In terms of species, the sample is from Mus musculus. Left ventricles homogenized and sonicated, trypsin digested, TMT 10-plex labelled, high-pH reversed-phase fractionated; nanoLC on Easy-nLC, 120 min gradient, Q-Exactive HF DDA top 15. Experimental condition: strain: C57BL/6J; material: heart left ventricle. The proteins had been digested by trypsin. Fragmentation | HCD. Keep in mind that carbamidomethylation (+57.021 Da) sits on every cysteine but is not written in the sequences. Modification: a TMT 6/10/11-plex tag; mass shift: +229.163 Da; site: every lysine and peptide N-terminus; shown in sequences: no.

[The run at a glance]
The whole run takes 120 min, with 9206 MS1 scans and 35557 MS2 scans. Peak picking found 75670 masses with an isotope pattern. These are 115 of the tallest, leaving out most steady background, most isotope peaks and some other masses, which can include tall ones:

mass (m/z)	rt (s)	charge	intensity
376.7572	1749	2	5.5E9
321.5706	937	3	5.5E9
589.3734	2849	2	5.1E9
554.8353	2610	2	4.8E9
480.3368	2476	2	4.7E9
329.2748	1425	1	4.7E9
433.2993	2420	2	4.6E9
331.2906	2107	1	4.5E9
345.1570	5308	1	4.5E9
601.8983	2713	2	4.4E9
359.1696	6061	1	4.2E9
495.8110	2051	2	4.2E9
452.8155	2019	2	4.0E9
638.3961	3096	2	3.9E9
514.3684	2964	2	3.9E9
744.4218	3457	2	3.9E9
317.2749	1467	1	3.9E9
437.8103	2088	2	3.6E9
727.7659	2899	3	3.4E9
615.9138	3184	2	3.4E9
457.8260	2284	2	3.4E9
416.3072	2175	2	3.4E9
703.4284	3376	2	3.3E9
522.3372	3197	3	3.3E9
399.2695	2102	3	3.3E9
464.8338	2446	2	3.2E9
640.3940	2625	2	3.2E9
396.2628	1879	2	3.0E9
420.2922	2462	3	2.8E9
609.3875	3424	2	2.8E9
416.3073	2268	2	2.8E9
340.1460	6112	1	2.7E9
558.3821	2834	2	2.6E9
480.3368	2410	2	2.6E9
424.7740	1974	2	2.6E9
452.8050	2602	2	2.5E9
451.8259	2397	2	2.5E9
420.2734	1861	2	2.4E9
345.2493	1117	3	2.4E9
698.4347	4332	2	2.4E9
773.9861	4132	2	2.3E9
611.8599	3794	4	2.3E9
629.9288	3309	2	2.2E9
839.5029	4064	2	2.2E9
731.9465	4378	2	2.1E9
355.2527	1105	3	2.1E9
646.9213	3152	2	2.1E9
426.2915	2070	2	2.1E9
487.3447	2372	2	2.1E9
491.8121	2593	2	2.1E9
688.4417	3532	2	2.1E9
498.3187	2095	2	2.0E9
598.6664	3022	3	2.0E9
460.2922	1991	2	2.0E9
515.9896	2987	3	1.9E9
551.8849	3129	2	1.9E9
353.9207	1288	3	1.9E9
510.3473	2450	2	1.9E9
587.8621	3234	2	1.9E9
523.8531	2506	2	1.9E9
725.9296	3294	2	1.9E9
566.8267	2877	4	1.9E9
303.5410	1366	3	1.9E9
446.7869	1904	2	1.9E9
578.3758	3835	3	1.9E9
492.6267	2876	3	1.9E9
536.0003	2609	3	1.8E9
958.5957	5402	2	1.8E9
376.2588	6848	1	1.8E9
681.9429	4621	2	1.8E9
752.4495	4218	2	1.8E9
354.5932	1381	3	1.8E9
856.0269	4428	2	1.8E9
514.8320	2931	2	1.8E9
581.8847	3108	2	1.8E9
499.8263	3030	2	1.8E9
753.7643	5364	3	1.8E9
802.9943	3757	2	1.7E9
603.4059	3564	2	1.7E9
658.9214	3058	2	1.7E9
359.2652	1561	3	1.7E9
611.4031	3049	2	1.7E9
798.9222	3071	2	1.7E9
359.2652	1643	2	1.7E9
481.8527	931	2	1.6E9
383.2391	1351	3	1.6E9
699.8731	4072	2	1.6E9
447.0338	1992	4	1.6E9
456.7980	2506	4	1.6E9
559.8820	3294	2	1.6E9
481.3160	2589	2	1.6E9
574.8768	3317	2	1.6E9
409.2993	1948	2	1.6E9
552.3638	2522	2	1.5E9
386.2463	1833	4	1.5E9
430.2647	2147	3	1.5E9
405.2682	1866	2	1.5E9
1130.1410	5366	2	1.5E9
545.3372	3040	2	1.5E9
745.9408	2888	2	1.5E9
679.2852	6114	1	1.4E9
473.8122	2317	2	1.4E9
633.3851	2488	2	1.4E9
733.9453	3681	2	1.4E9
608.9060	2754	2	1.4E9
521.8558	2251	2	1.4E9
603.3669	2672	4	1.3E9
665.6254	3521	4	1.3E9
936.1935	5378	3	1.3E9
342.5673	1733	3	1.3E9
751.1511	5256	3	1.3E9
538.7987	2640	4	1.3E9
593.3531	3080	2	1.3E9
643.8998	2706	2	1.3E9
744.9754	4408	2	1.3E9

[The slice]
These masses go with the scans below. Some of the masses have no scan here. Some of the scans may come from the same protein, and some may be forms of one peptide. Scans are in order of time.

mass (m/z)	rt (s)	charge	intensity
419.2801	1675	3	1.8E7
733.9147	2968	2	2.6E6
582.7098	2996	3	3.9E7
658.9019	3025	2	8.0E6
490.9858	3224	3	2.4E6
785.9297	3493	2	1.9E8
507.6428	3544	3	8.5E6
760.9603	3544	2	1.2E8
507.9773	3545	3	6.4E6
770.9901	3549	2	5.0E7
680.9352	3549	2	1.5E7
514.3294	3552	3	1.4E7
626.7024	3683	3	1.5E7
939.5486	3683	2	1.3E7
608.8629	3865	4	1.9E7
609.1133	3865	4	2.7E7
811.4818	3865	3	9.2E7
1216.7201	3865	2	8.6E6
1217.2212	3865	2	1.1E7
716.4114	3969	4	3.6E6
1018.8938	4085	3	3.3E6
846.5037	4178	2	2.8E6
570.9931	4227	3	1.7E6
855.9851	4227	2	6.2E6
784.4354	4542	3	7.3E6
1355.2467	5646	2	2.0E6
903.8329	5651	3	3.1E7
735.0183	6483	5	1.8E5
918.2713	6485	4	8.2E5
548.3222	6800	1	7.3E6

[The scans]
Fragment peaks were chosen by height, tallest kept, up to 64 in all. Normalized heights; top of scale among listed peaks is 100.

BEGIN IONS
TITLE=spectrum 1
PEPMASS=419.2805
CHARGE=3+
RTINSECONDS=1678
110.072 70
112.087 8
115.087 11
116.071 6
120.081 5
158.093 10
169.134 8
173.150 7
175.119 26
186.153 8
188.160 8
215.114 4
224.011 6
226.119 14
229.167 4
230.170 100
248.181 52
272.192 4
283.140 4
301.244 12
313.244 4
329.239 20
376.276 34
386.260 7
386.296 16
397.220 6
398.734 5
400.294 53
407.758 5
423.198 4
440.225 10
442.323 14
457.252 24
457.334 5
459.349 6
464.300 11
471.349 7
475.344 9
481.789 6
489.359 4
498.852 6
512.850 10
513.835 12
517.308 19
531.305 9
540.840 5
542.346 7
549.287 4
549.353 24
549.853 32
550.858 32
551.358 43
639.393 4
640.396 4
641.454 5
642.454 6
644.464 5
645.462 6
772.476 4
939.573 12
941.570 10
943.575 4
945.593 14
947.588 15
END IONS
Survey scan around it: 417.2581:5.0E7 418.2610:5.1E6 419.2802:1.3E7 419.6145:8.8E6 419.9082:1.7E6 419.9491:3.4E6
Peak annotations: y1 = 175.119, y4 = 457.252, y5²⁺ = 407.758, y6²⁺ = 464.300, b1 = 329.239, b2 = 442.323, b3²⁺ = 400.294, b5²⁺ = 512.850, y1-NH3 = 158.093, y2-NH3 = 215.114, y4-NH3 = 440.225, a1 = 301.244, internal-PQG = 283.140, internal-KPQG = 640.396, R-NH3 immonium = 112.087, whole tag = 230.170
Possible identities: {"VLKPQGR": 0.99}

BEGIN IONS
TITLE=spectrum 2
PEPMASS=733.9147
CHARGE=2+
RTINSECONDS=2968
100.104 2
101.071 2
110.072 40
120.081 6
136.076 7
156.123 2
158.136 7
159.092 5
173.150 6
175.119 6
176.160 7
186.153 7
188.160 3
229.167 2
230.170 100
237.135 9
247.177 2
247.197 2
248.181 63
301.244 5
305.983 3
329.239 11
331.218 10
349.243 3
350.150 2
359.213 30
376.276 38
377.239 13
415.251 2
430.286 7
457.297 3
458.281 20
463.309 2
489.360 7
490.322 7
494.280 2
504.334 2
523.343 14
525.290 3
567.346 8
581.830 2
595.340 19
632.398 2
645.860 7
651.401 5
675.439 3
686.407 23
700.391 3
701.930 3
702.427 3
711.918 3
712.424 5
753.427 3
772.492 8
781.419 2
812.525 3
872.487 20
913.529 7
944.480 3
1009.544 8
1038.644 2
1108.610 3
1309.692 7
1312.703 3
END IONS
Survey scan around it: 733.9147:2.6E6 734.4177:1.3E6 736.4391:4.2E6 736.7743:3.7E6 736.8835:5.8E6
Peak annotations: y1 = 376.276, y2 = 523.343, y3 = 686.407, y4 = 872.487, y5 = 1009.544, y6 = 1108.610, b1 = 359.213, b2 = 458.281, b3 = 595.340, b4 = 781.419, b5 = 944.480, a1 = 331.218, a2 = 430.286, a3 = 567.346, a4 = 753.427, internal-VH = 237.135, internal-WY = 350.150, H immonium = 110.072, F immonium = 120.081, Y immonium = 136.076, W immonium = 159.092, whole tag = 230.170
Possible identities: {"EVHWYFK": 0.99}

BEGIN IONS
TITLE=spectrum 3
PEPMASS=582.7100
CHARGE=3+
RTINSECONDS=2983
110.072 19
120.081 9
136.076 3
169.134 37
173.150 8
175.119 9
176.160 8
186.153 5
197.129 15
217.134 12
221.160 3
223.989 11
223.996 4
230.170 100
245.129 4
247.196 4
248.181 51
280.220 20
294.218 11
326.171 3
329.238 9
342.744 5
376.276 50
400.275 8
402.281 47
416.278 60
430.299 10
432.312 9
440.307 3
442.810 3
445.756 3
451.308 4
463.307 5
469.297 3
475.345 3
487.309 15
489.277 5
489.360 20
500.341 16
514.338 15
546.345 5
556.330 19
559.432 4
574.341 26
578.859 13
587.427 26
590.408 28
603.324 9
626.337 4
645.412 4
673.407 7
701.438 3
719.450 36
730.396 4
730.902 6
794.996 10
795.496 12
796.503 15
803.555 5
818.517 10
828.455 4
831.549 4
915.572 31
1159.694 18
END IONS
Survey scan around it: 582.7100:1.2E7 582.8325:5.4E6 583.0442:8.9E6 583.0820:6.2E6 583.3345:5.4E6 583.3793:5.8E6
Peak annotations: y1 = 376.276, y2 = 489.360, y3 = 590.408, y4 = 719.450, y5 = 818.517, y6 = 915.572, y8 = 1159.694, b1 = 587.427, b1²⁺ = 294.218, b2²⁺ = 342.744, b3 = 831.549, b3²⁺ = 416.278, b5²⁺ = 514.338, b6²⁺ = 578.859, y4-H2O = 701.438, a1 = 559.432, a3 = 803.555, internal-PVE = 326.171, F immonium = 120.081, whole tag = 230.170
Possible identities: {"KPFPVETLK": 0.99}

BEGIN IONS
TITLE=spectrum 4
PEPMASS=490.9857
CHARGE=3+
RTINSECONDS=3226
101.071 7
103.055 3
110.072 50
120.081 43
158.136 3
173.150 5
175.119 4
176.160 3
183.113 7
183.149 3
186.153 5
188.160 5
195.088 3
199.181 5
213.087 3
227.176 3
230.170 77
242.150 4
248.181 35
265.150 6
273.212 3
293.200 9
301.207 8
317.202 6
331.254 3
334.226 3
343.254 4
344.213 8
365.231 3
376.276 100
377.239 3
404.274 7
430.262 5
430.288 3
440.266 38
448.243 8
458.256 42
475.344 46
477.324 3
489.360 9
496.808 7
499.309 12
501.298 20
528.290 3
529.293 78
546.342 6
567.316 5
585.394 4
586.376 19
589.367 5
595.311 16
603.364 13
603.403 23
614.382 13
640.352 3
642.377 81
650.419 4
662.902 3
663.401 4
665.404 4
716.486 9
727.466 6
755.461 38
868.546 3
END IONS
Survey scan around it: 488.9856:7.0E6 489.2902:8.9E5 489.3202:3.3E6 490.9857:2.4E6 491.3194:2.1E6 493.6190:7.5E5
Peak annotations: y1 = 376.276, y2 = 475.344, y3 = 603.403, y4 = 716.486, b1 = 344.213, b2 = 458.256, b3 = 529.293, b4 = 642.377, b5 = 755.461, b6 = 868.546, y3-H2O = 585.394, y3-NH3 = 586.376, a2 = 430.262, a3 = 501.298, a4 = 614.382, a5 = 727.466, internal-LL-CO = 199.181, internal-LL = 227.176, internal-LQ = 242.150, Q immonium = 101.071, whole tag = 230.170
Possible identities: {"NNALLLQVK": 0.99}

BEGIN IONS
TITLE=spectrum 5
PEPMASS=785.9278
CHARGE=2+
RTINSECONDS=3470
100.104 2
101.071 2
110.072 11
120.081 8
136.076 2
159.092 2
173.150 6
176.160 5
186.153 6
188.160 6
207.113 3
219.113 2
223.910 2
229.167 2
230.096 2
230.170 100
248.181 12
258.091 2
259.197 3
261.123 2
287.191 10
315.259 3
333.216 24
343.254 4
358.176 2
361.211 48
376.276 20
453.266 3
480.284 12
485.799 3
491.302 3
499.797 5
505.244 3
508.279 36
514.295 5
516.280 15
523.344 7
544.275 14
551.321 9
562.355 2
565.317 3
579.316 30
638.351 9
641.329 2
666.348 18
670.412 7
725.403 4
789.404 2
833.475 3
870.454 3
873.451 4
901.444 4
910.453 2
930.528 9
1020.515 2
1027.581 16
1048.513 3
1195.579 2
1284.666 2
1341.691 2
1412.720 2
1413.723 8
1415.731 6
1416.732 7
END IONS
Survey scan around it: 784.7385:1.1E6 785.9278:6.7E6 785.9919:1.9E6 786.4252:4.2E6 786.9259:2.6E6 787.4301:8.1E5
Peak annotations: y1 = 376.276, y2 = 523.344, y3 = 670.412, y4 = 833.475, y5 = 930.528, y6 = 1027.581, y6²⁺ = 514.295, y8 = 1284.666, b1 = 287.191, b3 = 544.275, b4 = 641.329, b6 = 901.444, b7 = 1048.513, b8 = 1195.579, a1 = 259.197, a3 = 516.280, a6 = 873.451, a7 = 1020.515, internal-PPY = 358.176, internal-PPYF = 505.244, F immonium = 120.081, Y immonium = 136.076, whole tag = 230.170
Possible identities: {"GPCPPYFFK": 0.99}

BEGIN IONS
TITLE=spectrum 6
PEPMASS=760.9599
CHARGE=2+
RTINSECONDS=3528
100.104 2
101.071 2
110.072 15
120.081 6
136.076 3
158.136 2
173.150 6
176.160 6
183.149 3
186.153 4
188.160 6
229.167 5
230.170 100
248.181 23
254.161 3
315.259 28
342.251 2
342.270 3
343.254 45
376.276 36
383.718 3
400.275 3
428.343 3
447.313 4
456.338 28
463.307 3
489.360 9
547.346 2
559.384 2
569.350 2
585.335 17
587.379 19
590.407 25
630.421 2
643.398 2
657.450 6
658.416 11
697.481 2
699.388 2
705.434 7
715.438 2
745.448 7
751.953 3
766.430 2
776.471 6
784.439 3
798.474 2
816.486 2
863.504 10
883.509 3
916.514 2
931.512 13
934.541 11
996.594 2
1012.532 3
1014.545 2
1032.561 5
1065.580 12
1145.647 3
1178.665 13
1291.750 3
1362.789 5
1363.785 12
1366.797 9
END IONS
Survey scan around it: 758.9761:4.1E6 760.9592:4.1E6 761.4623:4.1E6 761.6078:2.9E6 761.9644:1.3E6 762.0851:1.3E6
Peak annotations: y1 = 376.276, y2 = 489.360, y3 = 590.407, y4 = 705.434, y5 = 776.471, y6 = 863.504, y7 = 934.541, y8 = 1065.580, y9 = 1178.665, b1 = 343.254, b2 = 456.338, b3 = 587.379, b4 = 658.416, b5 = 745.448, b6 = 816.486, b7 = 931.512, b8 = 1032.561, b9 = 1145.647, b6-H2O = 798.474, b8-H2O = 1014.545, a1 = 315.259, a2 = 428.343, a3 = 559.384, a4 = 630.421, prec-H2O²⁺ = 751.953, whole tag = 230.170
Possible identities: {"ILMASADTLK": 0.99}

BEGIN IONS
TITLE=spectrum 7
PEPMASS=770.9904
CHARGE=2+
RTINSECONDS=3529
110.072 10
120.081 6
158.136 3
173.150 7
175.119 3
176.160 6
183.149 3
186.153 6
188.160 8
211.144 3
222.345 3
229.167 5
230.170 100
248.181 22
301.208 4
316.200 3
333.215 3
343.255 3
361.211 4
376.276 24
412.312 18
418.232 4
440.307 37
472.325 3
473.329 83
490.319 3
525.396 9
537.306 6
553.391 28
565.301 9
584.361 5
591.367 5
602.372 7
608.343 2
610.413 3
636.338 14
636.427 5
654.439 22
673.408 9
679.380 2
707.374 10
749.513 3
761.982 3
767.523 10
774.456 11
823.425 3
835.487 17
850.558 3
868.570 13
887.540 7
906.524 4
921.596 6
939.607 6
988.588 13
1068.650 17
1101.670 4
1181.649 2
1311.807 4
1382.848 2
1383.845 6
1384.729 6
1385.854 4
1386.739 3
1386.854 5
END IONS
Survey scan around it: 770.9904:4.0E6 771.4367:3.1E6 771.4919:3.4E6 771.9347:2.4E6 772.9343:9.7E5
Peak annotations: y1 = 376.276, y2 = 473.329, y3 = 602.372, y4 = 673.408, y5 = 774.456, y6 = 887.540, y7 = 988.588, y8 = 1101.670, b2 = 440.307, b3 = 553.391, b4 = 654.439, b5 = 767.523, b6 = 868.570, b7 = 939.607, b8 = 1068.650, y3-H2O = 584.361, b4-H2O = 636.427, b5-H2O = 749.513, b6-H2O = 850.558, b7-H2O = 921.596, a2 = 412.312, a3 = 525.396, prec-H2O²⁺ = 761.982, whole tag = 230.170
Possible identities: {"PLITLTAEPK": 0.99}

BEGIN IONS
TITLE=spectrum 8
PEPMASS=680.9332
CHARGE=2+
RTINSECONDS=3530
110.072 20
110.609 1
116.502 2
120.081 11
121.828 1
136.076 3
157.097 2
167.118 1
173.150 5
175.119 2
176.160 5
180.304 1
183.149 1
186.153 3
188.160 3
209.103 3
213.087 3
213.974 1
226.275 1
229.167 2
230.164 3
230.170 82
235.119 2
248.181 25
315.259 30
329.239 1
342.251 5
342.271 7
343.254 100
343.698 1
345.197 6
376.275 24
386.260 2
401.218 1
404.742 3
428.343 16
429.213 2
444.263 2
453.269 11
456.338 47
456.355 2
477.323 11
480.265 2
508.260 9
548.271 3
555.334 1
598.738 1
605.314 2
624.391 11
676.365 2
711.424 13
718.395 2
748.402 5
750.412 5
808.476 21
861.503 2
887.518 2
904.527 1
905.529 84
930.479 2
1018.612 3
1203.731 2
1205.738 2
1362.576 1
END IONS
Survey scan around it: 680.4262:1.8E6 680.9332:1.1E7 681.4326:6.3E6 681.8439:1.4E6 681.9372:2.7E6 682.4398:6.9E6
Peak annotations: y1 = 376.275, y2 = 477.323, y3 = 624.391, y4 = 711.424, y5 = 808.476, y5²⁺ = 404.742, y6 = 905.529, y6²⁺ = 453.269, y7 = 1018.612, b1 = 343.254, b2 = 456.338, y6-H2O = 887.518, y6-H2O²⁺ = 444.263, a1 = 315.259, a2 = 428.343, internal-PPSF = 429.213, F immonium = 120.081, whole tag = 230.170
Possible identities: {"LIPPSFTK": 0.50, "IIPPSFTK": 0.50}
Mass alone cannot separate the I and L versions.

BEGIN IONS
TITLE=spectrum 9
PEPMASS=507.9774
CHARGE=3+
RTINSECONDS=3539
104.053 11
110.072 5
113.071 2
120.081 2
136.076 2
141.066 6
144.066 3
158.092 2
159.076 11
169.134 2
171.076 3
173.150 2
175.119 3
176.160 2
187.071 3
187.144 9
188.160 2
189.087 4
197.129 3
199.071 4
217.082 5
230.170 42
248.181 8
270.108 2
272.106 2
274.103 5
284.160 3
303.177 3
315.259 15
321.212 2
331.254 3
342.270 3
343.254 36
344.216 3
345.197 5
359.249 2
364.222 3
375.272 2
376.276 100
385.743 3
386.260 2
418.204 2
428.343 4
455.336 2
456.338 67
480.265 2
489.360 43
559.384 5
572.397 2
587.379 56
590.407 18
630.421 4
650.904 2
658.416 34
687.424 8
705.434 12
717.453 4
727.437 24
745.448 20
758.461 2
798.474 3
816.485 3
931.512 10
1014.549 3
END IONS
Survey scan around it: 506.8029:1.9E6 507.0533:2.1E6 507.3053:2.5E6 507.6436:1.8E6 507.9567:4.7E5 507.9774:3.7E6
Peak annotations: y1 = 376.276, y2 = 489.360, y3 = 590.407, y4 = 705.434, b1 = 343.254, b2 = 456.338, b3 = 587.379, b4 = 658.416, b5 = 745.448, b6 = 816.485, b7 = 931.512, y1-NH3 = 359.249, y3-H2O = 572.397, y4-H2O = 687.424, y4-H2O²⁺ = 344.216, y5-H2O = 758.461, b5-H2O = 727.437, b6-H2O = 798.474, b8-H2O = 1014.549, a1 = 315.259, a2 = 428.343, a3 = 559.384, a4 = 630.421, a5 = 717.453, internal-AS-H2O = 141.066, internal-AS = 159.076, internal-AD = 187.071, internal-DT-CO = 189.087, internal-DT-H2O = 199.071, internal-DT = 217.082, internal-SAD = 274.103, M immonium = 104.053, whole tag = 230.170
Possible identities: {"ILMASADTLK selected as M+1": 0.99}

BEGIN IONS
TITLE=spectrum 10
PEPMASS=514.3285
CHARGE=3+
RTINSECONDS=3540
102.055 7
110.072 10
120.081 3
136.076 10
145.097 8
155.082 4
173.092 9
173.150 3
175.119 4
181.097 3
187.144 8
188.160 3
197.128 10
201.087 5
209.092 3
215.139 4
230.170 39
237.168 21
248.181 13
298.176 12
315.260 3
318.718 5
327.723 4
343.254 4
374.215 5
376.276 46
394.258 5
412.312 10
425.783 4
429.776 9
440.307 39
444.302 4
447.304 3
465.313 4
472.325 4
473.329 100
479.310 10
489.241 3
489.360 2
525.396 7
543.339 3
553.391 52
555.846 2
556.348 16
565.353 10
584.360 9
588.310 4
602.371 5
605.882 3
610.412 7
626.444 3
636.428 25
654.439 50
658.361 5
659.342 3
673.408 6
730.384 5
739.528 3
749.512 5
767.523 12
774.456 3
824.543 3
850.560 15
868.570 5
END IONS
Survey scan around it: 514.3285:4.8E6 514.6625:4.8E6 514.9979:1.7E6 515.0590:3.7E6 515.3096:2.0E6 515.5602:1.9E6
The same neutral mass as scan 7, at another charge and at about the same time. The peaks in common include scan 7's b4, b5, b6, y1, y2, y3, y4 and y5.
Peak annotations: y1 = 376.276, y2 = 473.329, y2²⁺ = 237.168, y3 = 602.371, y4 = 673.408, y5 = 774.456, b2 = 440.307, b3 = 553.391, b4 = 654.439, b5 = 767.523, b6 = 868.570, y3-H2O = 584.360, b4-H2O = 636.428, b5-H2O = 749.512, b6-H2O = 850.560, a2 = 412.312, a3 = 525.396, a4 = 626.444, a5 = 739.528, internal-TA-CO = 145.097, internal-TA-H2O = 155.082, internal-TA = 173.092, internal-IT-CO = 187.144, internal-IT-H2O = 197.128, internal-AE = 201.087, internal-IT = 215.139, E immonium = 102.055, whole tag = 230.170
Possible identities: {"PLITLTAEPK": 0.99}

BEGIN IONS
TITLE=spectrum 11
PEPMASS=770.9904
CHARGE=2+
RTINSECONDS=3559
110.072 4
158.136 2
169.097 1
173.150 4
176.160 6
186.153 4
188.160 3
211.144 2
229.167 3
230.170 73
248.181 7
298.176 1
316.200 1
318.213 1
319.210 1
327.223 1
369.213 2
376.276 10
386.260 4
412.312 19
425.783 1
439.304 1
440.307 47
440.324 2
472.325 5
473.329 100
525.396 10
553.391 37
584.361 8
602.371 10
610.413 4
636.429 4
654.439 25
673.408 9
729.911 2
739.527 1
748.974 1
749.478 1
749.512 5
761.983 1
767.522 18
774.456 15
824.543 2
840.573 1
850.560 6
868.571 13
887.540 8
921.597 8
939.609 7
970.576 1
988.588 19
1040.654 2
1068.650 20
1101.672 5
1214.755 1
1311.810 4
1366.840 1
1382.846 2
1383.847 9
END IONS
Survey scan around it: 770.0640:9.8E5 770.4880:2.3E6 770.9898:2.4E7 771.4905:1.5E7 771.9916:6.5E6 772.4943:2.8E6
Same precursor as scan 7. The peaks in common include scan 7's y1, y2, y3, y4, y5, y6, y7 and y8.
Peak annotations: y1 = 376.276, y2 = 473.329, y3 = 602.371, y4 = 673.408, y5 = 774.456, y6 = 887.540, y7 = 988.588, y8 = 1101.672, y9 = 1214.755, b1 = 327.223, b2 = 440.307, b3 = 553.391, b4 = 654.439, b5 = 767.522, b6 = 868.571, b7 = 939.609, b8 = 1068.650, y3-H2O = 584.361, y7-H2O = 970.576, b4-H2O = 636.429, b5-H2O = 749.512, b6-H2O = 850.560, b7-H2O = 921.597, a2 = 412.312, a3 = 525.396, a5 = 739.527, a6 = 840.573, a8 = 1040.654, prec-H2O²⁺ = 761.983, whole tag = 230.170
Possible identities: {"PLITLTAEPK": 0.99}

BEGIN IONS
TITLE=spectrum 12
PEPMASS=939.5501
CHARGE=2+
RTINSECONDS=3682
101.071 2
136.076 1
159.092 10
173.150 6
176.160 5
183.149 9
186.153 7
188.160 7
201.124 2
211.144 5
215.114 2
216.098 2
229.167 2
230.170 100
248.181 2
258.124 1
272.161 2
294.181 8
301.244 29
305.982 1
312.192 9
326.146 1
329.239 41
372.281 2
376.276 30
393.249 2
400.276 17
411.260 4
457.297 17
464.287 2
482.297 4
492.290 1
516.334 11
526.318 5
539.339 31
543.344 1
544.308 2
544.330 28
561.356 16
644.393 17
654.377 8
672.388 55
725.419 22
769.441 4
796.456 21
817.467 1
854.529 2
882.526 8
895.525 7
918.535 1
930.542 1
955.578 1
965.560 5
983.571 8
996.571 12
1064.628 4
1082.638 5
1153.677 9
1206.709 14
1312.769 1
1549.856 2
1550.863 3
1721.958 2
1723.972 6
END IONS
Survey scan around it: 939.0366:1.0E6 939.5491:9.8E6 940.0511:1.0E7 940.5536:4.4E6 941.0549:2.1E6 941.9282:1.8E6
Peak annotations: y1 = 376.276, y2 = 539.339, y3 = 725.419, y4 = 796.456, y5 = 895.525, y6 = 996.571, y8 = 1206.709, y12 = 1549.856, b1 = 329.239, b2 = 400.276, b3 = 457.297, b4 = 544.330, b5 = 672.388, b6 = 769.441, b7 = 882.526, b8 = 983.571, b9 = 1082.638, b10 = 1153.677, b4-H2O = 526.318, b5-H2O = 654.377, b8-H2O = 965.560, b9-H2O = 1064.628, a1 = 301.244, a2 = 372.281, a4 = 516.334, a5 = 644.393, a7 = 854.529, a8 = 955.578, prec-H2O²⁺ = 930.542, internal-PI-CO = 183.149, internal-TV = 201.124, internal-PI = 211.144, internal-SQ = 216.098, internal-AW = 258.124, internal-TVA = 272.161, internal-PIT-H2O = 294.181, internal-PIT = 312.192, internal-PITV = 411.260, internal-PITVA = 482.297, Q immonium = 101.071, Y immonium = 136.076, W immonium = 159.092, whole tag = 230.170, y12 isotope = 1550.863
Possible identities: {"VAGSQPITVAWYK": 0.99}

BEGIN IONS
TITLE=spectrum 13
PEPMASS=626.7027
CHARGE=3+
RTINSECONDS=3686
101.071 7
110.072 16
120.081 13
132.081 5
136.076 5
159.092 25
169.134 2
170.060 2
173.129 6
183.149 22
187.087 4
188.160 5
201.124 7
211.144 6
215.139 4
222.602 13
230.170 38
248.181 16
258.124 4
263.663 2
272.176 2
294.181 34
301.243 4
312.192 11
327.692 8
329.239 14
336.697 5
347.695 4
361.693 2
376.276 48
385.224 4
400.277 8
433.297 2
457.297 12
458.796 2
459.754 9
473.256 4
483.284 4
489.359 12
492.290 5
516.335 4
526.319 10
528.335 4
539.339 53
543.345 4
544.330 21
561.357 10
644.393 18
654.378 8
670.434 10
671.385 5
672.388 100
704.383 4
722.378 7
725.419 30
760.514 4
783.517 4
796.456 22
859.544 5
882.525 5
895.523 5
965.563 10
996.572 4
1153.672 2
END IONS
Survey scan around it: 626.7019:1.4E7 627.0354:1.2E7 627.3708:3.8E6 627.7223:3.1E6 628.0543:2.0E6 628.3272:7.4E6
The same neutral mass as scan 12, at another charge and at about the same time. Shared peaks include that scan's b7, b10, y1, y2, y3, y4, y5 and y6.
Peak annotations: y1 = 376.276, y2 = 539.339, y3 = 725.419, y4 = 796.456, y5 = 895.523, y6 = 996.572, b1 = 329.239, b2 = 400.277, b3 = 457.297, b4 = 544.330, b5 = 672.388, b7 = 882.525, b10 = 1153.672, b4-H2O = 526.319, b5-H2O = 654.378, b8-H2O = 965.563, a1 = 301.243, a4 = 516.335, a5 = 644.393, internal-TV-CO = 173.129, internal-PI-CO = 183.149, internal-TV = 201.124, internal-PI = 211.144, internal-IT = 215.139, internal-AW = 258.124, internal-PIT-H2O = 294.181, internal-PIT = 312.192, Q immonium = 101.071, Y immonium = 136.076, W immonium = 159.092, whole tag = 230.170
Possible identities: {"VAGSQPITVAWYK": 0.99}

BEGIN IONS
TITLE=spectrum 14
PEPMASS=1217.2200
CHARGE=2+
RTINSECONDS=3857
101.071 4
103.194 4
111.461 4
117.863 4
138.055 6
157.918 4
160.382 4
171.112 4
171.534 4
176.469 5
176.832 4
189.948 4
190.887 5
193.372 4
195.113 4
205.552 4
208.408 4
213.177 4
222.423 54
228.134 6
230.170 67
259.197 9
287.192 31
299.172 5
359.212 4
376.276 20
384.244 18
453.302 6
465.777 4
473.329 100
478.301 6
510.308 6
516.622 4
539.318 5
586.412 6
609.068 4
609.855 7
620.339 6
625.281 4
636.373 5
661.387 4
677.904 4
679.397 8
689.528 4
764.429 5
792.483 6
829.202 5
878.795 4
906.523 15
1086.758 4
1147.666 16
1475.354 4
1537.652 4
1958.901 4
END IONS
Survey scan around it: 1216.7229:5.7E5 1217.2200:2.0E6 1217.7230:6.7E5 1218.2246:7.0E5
Peak annotations: y1 = 376.276, y2 = 473.329, y3 = 586.412, b1 = 287.192, b2 = 384.244, b5 = 679.397, b6 = 792.483, b7 = 906.523, b9 = 1147.666, b5-H2O = 661.387, a1 = 259.197, a3 = 453.302, internal-AV = 171.112, internal-PP = 195.113, internal-LN = 228.134, internal-QAV = 299.172, internal-PTLNL = 539.318, internal-PPPTLN = 620.339, internal-PPTLNL = 636.373, Q immonium = 101.071, whole tag = 230.170
Possible identities: {"GPPPTLNLQAVQAQTTLPK selected as M+1": 0.98}

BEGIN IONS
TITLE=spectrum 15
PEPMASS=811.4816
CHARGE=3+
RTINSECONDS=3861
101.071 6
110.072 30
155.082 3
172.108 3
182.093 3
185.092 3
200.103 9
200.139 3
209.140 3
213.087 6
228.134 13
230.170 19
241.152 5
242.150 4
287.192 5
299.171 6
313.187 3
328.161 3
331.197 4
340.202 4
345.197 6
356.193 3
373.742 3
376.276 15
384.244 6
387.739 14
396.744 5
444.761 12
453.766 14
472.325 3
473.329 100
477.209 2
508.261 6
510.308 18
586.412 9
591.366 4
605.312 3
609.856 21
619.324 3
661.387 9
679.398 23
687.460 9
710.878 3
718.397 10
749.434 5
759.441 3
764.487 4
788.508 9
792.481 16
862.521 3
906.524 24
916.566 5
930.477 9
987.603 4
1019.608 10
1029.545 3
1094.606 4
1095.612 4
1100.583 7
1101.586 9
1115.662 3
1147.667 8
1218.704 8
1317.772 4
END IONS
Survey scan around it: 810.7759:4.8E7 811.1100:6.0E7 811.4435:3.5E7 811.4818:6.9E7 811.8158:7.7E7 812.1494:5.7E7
Peak annotations: y1 = 376.276, y2 = 473.329, y3 = 586.412, y4 = 687.460, y5 = 788.508, y6 = 916.566, y7 = 987.603, y8 = 1115.662, b1 = 287.192, b2 = 384.244, b5 = 679.398, b6 = 792.481, b7 = 906.524, b8 = 1019.608, b9 = 1147.667, b10 = 1218.704, b11 = 1317.772, b5-H2O = 661.387, a6 = 764.487, internal-QA-CO = 172.108, internal-QA = 200.103, internal-LN-CO = 200.139, internal-LN = 228.134, internal-LQ = 242.150, internal-QAV = 299.171, internal-LQA = 313.187, internal-QAQ = 328.161, internal-NLQ = 356.193, Q immonium = 101.071, whole tag = 230.170
Possible identities: {"GPPPTLNLQAVQAQTTLPK": 0.99}
Apparently also in the isolation window: DYPLPDVAHVTMLSASQK, charge 3, m/z 810.78; its peaks: b2 = 508.261, y3 = 591.366, b3 = 605.312, b4 = 718.397, y5 = 749.434, y6 = 862.521, b6 = 930.477, b7 = 1029.545, y8 = 1094.606, b8 = 1100.583

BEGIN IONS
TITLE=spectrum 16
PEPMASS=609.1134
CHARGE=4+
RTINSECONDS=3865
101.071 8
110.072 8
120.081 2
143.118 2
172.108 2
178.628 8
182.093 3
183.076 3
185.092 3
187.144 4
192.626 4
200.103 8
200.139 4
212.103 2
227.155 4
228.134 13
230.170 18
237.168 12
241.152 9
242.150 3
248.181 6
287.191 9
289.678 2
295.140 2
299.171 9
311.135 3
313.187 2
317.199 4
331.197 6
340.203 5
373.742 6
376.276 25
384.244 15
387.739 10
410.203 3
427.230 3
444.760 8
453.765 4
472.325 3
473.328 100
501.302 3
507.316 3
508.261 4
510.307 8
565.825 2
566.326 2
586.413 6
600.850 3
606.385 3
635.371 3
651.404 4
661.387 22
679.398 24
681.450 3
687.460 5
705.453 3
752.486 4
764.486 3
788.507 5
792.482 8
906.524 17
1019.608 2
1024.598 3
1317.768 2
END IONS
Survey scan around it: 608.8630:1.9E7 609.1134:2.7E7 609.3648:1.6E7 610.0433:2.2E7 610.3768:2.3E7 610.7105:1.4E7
Peak annotations: y1 = 376.276, y2 = 473.328, y2²⁺ = 237.168, y3 = 586.413, y4 = 687.460, y5 = 788.507, b1 = 287.191, b2 = 384.244, b5 = 679.398, b6 = 792.482, b7 = 906.524, b8 = 1019.608, b11 = 1317.768, b5-H2O = 661.387, a5 = 651.404, a6 = 764.486, internal-QA-CO = 172.108, internal-QA = 200.103, internal-LN-CO = 200.139, internal-LN = 228.134, internal-LQ = 242.150, internal-QAV = 299.171, internal-LQA = 313.187, internal-NLQA = 427.230, Q immonium = 101.071, whole tag = 230.170
Possible identities: {"GPPPTLNLQAVQAQTTLPK selected as M+1": 0.98}

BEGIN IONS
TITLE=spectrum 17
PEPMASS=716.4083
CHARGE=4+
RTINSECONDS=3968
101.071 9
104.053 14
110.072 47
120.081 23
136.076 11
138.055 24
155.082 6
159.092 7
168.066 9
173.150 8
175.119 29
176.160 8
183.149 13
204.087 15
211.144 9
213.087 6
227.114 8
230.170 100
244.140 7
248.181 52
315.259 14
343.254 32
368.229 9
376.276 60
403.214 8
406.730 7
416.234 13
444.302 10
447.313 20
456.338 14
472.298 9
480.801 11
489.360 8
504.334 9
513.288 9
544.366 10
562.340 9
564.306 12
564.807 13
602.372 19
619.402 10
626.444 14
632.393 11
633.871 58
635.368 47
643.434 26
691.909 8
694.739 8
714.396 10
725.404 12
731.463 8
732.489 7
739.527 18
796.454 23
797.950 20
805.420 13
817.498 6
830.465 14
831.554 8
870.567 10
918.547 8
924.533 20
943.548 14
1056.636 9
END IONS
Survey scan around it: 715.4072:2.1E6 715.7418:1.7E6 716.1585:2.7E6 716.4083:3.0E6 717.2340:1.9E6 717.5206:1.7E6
Peak annotations: y1 = 175.119, y6 = 714.396, y8 = 924.533, y11²⁺ = 633.871, y14²⁺ = 796.454, b1 = 343.254, b2 = 472.298, b4²⁺ = 480.801, b7²⁺ = 635.368, b8²⁺ = 691.909, b10²⁺ = 797.950, y3-NH3 = 368.229, a1 = 315.259, a2 = 444.302, M immonium = 104.053, whole tag = 230.170
Possible identities: {"LEMKPPDIPDSRVPIPTMPIR selected as M+2": 0.90}

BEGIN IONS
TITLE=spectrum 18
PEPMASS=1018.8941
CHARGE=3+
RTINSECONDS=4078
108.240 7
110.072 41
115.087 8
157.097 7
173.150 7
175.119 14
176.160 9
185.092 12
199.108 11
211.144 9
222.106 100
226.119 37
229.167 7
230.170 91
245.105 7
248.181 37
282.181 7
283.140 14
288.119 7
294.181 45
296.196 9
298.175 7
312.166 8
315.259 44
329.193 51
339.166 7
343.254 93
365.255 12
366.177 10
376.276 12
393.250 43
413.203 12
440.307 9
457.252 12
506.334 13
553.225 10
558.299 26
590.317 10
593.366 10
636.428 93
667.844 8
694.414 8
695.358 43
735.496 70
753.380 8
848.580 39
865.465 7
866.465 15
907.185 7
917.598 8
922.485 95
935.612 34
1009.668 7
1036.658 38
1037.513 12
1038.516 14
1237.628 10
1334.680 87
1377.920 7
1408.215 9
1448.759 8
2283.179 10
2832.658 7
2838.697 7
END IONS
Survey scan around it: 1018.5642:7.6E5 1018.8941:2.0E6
Peak annotations: y1 = 175.119, y3 = 329.193, y4 = 457.252, y5 = 558.299, y6 = 695.358, y8 = 865.465, y9 = 922.485, y10 = 1037.513, y12 = 1237.628, y13 = 1334.680, y13²⁺ = 667.844, b1 = 343.254, b2 = 440.307, b4 = 636.428, b5 = 735.496, b6 = 848.580, b7 = 935.612, b8 = 1036.658, y3-NH3 = 312.166, b7-H2O = 917.598, a1 = 315.259, internal-PS-CO = 157.097, internal-PS = 185.092, internal-TP = 199.108, internal-LP = 211.144, internal-PQ = 226.119, internal-PQG = 283.140, internal-TGE = 288.119, internal-PPV = 294.181, internal-PVV = 296.196, internal-LPS = 298.175, internal-PPVV = 393.250, internal-PSID = 413.203, internal-PPVVL = 506.334, internal-PPVVLS = 593.366, H immonium = 110.072, whole tag = 230.170, y8 isotope = 866.465, y10 isotope = 1038.516
Possible identities: {"LPPVVLSTPQGTGELPSIDGAVHTQPGR selected as M+2": 0.98}

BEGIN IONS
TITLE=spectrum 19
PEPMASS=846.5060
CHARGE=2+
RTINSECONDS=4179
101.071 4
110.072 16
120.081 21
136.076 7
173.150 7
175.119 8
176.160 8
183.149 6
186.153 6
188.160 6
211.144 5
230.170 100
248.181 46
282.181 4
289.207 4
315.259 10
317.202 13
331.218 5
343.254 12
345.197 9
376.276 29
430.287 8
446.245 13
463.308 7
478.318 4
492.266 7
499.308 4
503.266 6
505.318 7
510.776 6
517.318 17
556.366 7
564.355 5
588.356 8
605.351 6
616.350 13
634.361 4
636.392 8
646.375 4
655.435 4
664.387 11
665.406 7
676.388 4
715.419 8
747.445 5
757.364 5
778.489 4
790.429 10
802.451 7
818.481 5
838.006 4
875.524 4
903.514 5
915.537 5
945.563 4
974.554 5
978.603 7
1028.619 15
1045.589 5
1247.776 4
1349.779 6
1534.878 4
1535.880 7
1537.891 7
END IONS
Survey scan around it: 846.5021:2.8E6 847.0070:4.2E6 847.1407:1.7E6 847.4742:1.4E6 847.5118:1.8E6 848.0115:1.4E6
Peak annotations: y1 = 376.276, y2 = 505.318, y3 = 634.361, y4 = 747.445, y5 = 818.481, y7 = 1028.619, b1 = 317.202, b2 = 430.287, b3 = 517.318, b4 = 664.387, b7 = 945.563, y3-H2O = 616.350, b3-H2O = 499.308, b4-H2O = 646.375, a1 = 289.207, a4 = 636.392, internal-PLA = 282.181, F immonium = 120.081, whole tag = 230.170
Possible identities: {"SLSFPLALEEK": 0.99}

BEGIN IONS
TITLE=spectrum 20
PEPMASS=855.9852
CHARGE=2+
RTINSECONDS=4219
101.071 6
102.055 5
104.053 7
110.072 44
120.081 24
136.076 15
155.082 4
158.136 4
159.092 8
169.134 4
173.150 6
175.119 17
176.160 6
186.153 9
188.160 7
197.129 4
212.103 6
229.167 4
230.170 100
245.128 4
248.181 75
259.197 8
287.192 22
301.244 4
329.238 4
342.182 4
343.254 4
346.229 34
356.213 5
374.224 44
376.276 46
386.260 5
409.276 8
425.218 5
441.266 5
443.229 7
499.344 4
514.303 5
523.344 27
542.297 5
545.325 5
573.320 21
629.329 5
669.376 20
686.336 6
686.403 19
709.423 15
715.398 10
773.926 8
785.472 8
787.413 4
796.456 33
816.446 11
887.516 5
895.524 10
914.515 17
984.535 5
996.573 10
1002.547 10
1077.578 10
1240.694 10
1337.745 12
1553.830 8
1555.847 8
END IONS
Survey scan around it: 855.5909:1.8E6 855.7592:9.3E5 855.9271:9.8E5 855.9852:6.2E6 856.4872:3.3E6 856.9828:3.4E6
Peak annotations: y1 = 376.276, y2 = 523.344, y3 = 709.423, y4 = 796.456, y5 = 895.524, y6 = 996.573, y8 = 1240.694, y9 = 1337.745, y9²⁺ = 669.376, b1 = 287.192, b2 = 374.224, b5 = 715.398, b6 = 816.446, b8 = 1002.547, b2-H2O = 356.213, b8-H2O = 984.535, a1 = 259.197, a2 = 346.229, internal-PF = 245.128, internal-PPF = 342.182, internal-PPFT = 443.229, internal-PPFTV = 542.297, internal-PPFTVS = 629.329, F immonium = 120.081, W immonium = 159.092, whole tag = 230.170
Possible identities: {"GSPPFTVSWFK": 0.99}

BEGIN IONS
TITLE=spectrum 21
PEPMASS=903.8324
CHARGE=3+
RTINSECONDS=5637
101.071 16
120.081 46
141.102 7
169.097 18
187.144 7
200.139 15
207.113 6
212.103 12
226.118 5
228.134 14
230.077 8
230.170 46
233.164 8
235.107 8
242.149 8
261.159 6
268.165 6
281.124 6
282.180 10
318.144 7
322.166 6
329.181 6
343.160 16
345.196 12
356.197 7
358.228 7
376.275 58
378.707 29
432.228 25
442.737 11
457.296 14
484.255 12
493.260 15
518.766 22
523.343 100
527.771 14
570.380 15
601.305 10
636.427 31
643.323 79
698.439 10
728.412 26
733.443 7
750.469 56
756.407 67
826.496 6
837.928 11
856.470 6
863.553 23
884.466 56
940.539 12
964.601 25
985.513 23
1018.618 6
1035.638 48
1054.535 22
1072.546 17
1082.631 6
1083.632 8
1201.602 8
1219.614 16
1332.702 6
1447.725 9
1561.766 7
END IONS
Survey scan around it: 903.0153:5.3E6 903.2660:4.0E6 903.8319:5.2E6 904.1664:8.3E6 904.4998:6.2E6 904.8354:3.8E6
Peak annotations: y1 = 376.275, y2 = 523.343, y3 = 636.427, y4 = 750.469, y5 = 863.553, y6 = 964.601, y7 = 1035.638, b1 = 345.196, b2 = 432.228, b4 = 643.323, b5 = 756.407, b6 = 884.466, b7 = 985.513, b8 = 1072.546, b9 = 1219.614, b10 = 1332.702, b11 = 1447.725, b12 = 1561.766, y4-NH3 = 733.443, y7-NH3 = 1018.618, b8-H2O = 1054.535, b9-H2O = 1201.602, a5 = 728.412, a6 = 856.470, internal-NI-CO = 200.139, internal-SF-CO = 207.113, internal-PN = 212.103, internal-NI = 228.134, internal-DN = 230.077, internal-FL-CO = 233.164, internal-SF = 235.107, internal-IQ = 242.149, internal-FL = 261.159, internal-TLN = 329.181, internal-LDN = 343.160, Q immonium = 101.071, F immonium = 120.081, whole tag = 230.170
Possible identities: {"DSPNIQTSFLDNIATLNIFK": 0.99}

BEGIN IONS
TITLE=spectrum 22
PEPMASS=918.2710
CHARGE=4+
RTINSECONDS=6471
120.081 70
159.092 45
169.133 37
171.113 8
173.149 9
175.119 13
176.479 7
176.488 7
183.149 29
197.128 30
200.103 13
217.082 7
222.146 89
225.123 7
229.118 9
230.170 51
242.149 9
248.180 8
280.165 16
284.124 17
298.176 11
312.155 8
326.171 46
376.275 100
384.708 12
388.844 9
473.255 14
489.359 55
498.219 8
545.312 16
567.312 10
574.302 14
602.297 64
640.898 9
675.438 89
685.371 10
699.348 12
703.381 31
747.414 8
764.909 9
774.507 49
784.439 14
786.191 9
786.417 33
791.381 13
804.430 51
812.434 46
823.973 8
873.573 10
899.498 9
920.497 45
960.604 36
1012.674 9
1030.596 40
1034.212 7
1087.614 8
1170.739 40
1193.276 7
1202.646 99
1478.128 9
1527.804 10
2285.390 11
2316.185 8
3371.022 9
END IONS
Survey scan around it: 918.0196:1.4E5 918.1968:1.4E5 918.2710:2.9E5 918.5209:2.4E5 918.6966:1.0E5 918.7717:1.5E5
Peak annotations: y1 = 376.275, y2 = 489.359, y3 = 675.438, y4 = 774.507, y5 = 873.573, y6 = 960.604, y8 = 1170.739, b3 = 545.312, b5 = 703.381, b6 = 804.430, b8 = 1030.596, b9 = 1087.614, b10 = 1202.646, b13 = 1527.804, y9-H2O²⁺ = 640.898, b5-H2O = 685.371, b6-H2O = 786.417, b7-H2O = 899.498, internal-PV-CO = 169.133, internal-IG = 171.113, internal-PV = 197.128, internal-QA = 200.103, internal-VE = 229.118, internal-LQ = 242.149, internal-PIS-H2O = 280.165, internal-PIS = 298.176, internal-DPV = 312.155, internal-PVE = 326.171, internal-PVELQ = 567.312, F immonium = 120.081, W immonium = 159.092, whole tag = 230.170
Possible identities: {"LSDASTLIGDPVELQAVVEGFQPISVVWLK selected as M+1": 0.90}

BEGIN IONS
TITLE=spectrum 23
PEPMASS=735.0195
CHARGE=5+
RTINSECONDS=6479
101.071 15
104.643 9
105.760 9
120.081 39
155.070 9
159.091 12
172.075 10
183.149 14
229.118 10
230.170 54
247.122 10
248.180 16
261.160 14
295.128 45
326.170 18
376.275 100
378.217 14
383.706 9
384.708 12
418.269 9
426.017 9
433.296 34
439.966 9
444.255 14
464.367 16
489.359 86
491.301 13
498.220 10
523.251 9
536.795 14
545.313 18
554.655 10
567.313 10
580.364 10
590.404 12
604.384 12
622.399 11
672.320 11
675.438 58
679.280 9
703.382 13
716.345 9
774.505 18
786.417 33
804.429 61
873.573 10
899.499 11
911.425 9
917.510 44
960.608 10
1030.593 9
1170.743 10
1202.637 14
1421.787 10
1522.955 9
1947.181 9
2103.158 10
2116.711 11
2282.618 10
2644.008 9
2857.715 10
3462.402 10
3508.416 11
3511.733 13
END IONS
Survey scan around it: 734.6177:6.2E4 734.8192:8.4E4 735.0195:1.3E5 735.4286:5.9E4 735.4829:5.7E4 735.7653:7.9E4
Peak annotations: y1 = 376.275, y2 = 489.359, y3 = 675.438, y4 = 774.505, y5 = 873.573, y6 = 960.608, y8 = 1170.743, b3 = 545.313, b5 = 703.382, b6 = 804.429, b7 = 917.510, b8 = 1030.593, b10 = 1202.637, b6-H2O = 786.417, b7-H2O = 899.499, internal-VE = 229.118, internal-PVE = 326.170, internal-PVELQ = 567.313, Q immonium = 101.071, F immonium = 120.081, W immonium = 159.091, whole tag = 230.170
Possible identities: {"LSDASTLIGDPVELQAVVEGFQPISVVWLK selected as M+2": 0.85}

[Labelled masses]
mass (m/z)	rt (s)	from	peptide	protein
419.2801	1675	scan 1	VLKPQGR	Ttn
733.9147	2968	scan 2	EVHWYFK	Ttn
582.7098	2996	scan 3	KPFPVETLK	Ttn
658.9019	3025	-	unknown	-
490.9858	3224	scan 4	NNALLLQVK	Ttn
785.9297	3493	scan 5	GPCPPYFFK	Ttn
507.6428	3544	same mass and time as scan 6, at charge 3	ILMASADTLK	Ttn
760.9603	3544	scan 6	ILMASADTLK	Ttn
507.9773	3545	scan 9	ILMASADTLK selected as M+1	Ttn
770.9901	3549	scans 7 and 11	PLITLTAEPK	Ttn
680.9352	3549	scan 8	LIPPSFTK (I or L uncertain)	Ttn
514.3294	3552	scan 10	PLITLTAEPK	Ttn
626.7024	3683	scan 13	VAGSQPITVAWYK	Ttn
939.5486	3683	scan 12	VAGSQPITVAWYK	Ttn
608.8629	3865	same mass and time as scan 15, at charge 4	GPPPTLNLQAVQAQTTLPK	Ttn
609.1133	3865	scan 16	GPPPTLNLQAVQAQTTLPK selected as M+1	Ttn
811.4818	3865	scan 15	GPPPTLNLQAVQAQTTLPK	Ttn
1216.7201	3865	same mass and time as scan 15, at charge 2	GPPPTLNLQAVQAQTTLPK	Ttn
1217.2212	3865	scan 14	GPPPTLNLQAVQAQTTLPK selected as M+1	Ttn
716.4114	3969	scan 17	LEMKPPDIPDSRVPIPTMPIR selected as M+2	Ttn
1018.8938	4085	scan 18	LPPVVLSTPQGTGELPSIDGAVHTQPGR selected as M+2	Ttn
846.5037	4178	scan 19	SLSFPLALEEK	Ttn
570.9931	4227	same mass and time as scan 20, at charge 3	GSPPFTVSWFK	Ttn
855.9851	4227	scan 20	GSPPFTVSWFK	Ttn
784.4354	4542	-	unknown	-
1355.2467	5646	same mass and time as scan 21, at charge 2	DSPNIQTSFLDNIATLNIFK	Ttn
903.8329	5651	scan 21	DSPNIQTSFLDNIATLNIFK	Ttn
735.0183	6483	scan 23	LSDASTLIGDPVELQAVVEGFQPISVVWLK selected as M+2	Ttn
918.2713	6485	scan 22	LSDASTLIGDPVELQAVVEGFQPISVVWLK selected as M+1	Ttn
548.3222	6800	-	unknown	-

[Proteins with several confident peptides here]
- Scans 1, 2, 3, 4, 5, 6, 7, 8, 9, 10, 11, 12, 13, 14, 15, 16, 17, 18, 19, 20, 21, 22 and 23: 16 peptides of Titin (Ttn, A2ASS6). These scans cover residues 3621-3629, 3801-3847, 3876-3885, 3967-3976, 3991-4001, 4279-4285, 5560-5567, 7445-7474, 8292-8300, 8688-8698, 8987-9006, 9161-9173, 9190-9198, 9671-9677 and 9818-9838 of its 35213 residues.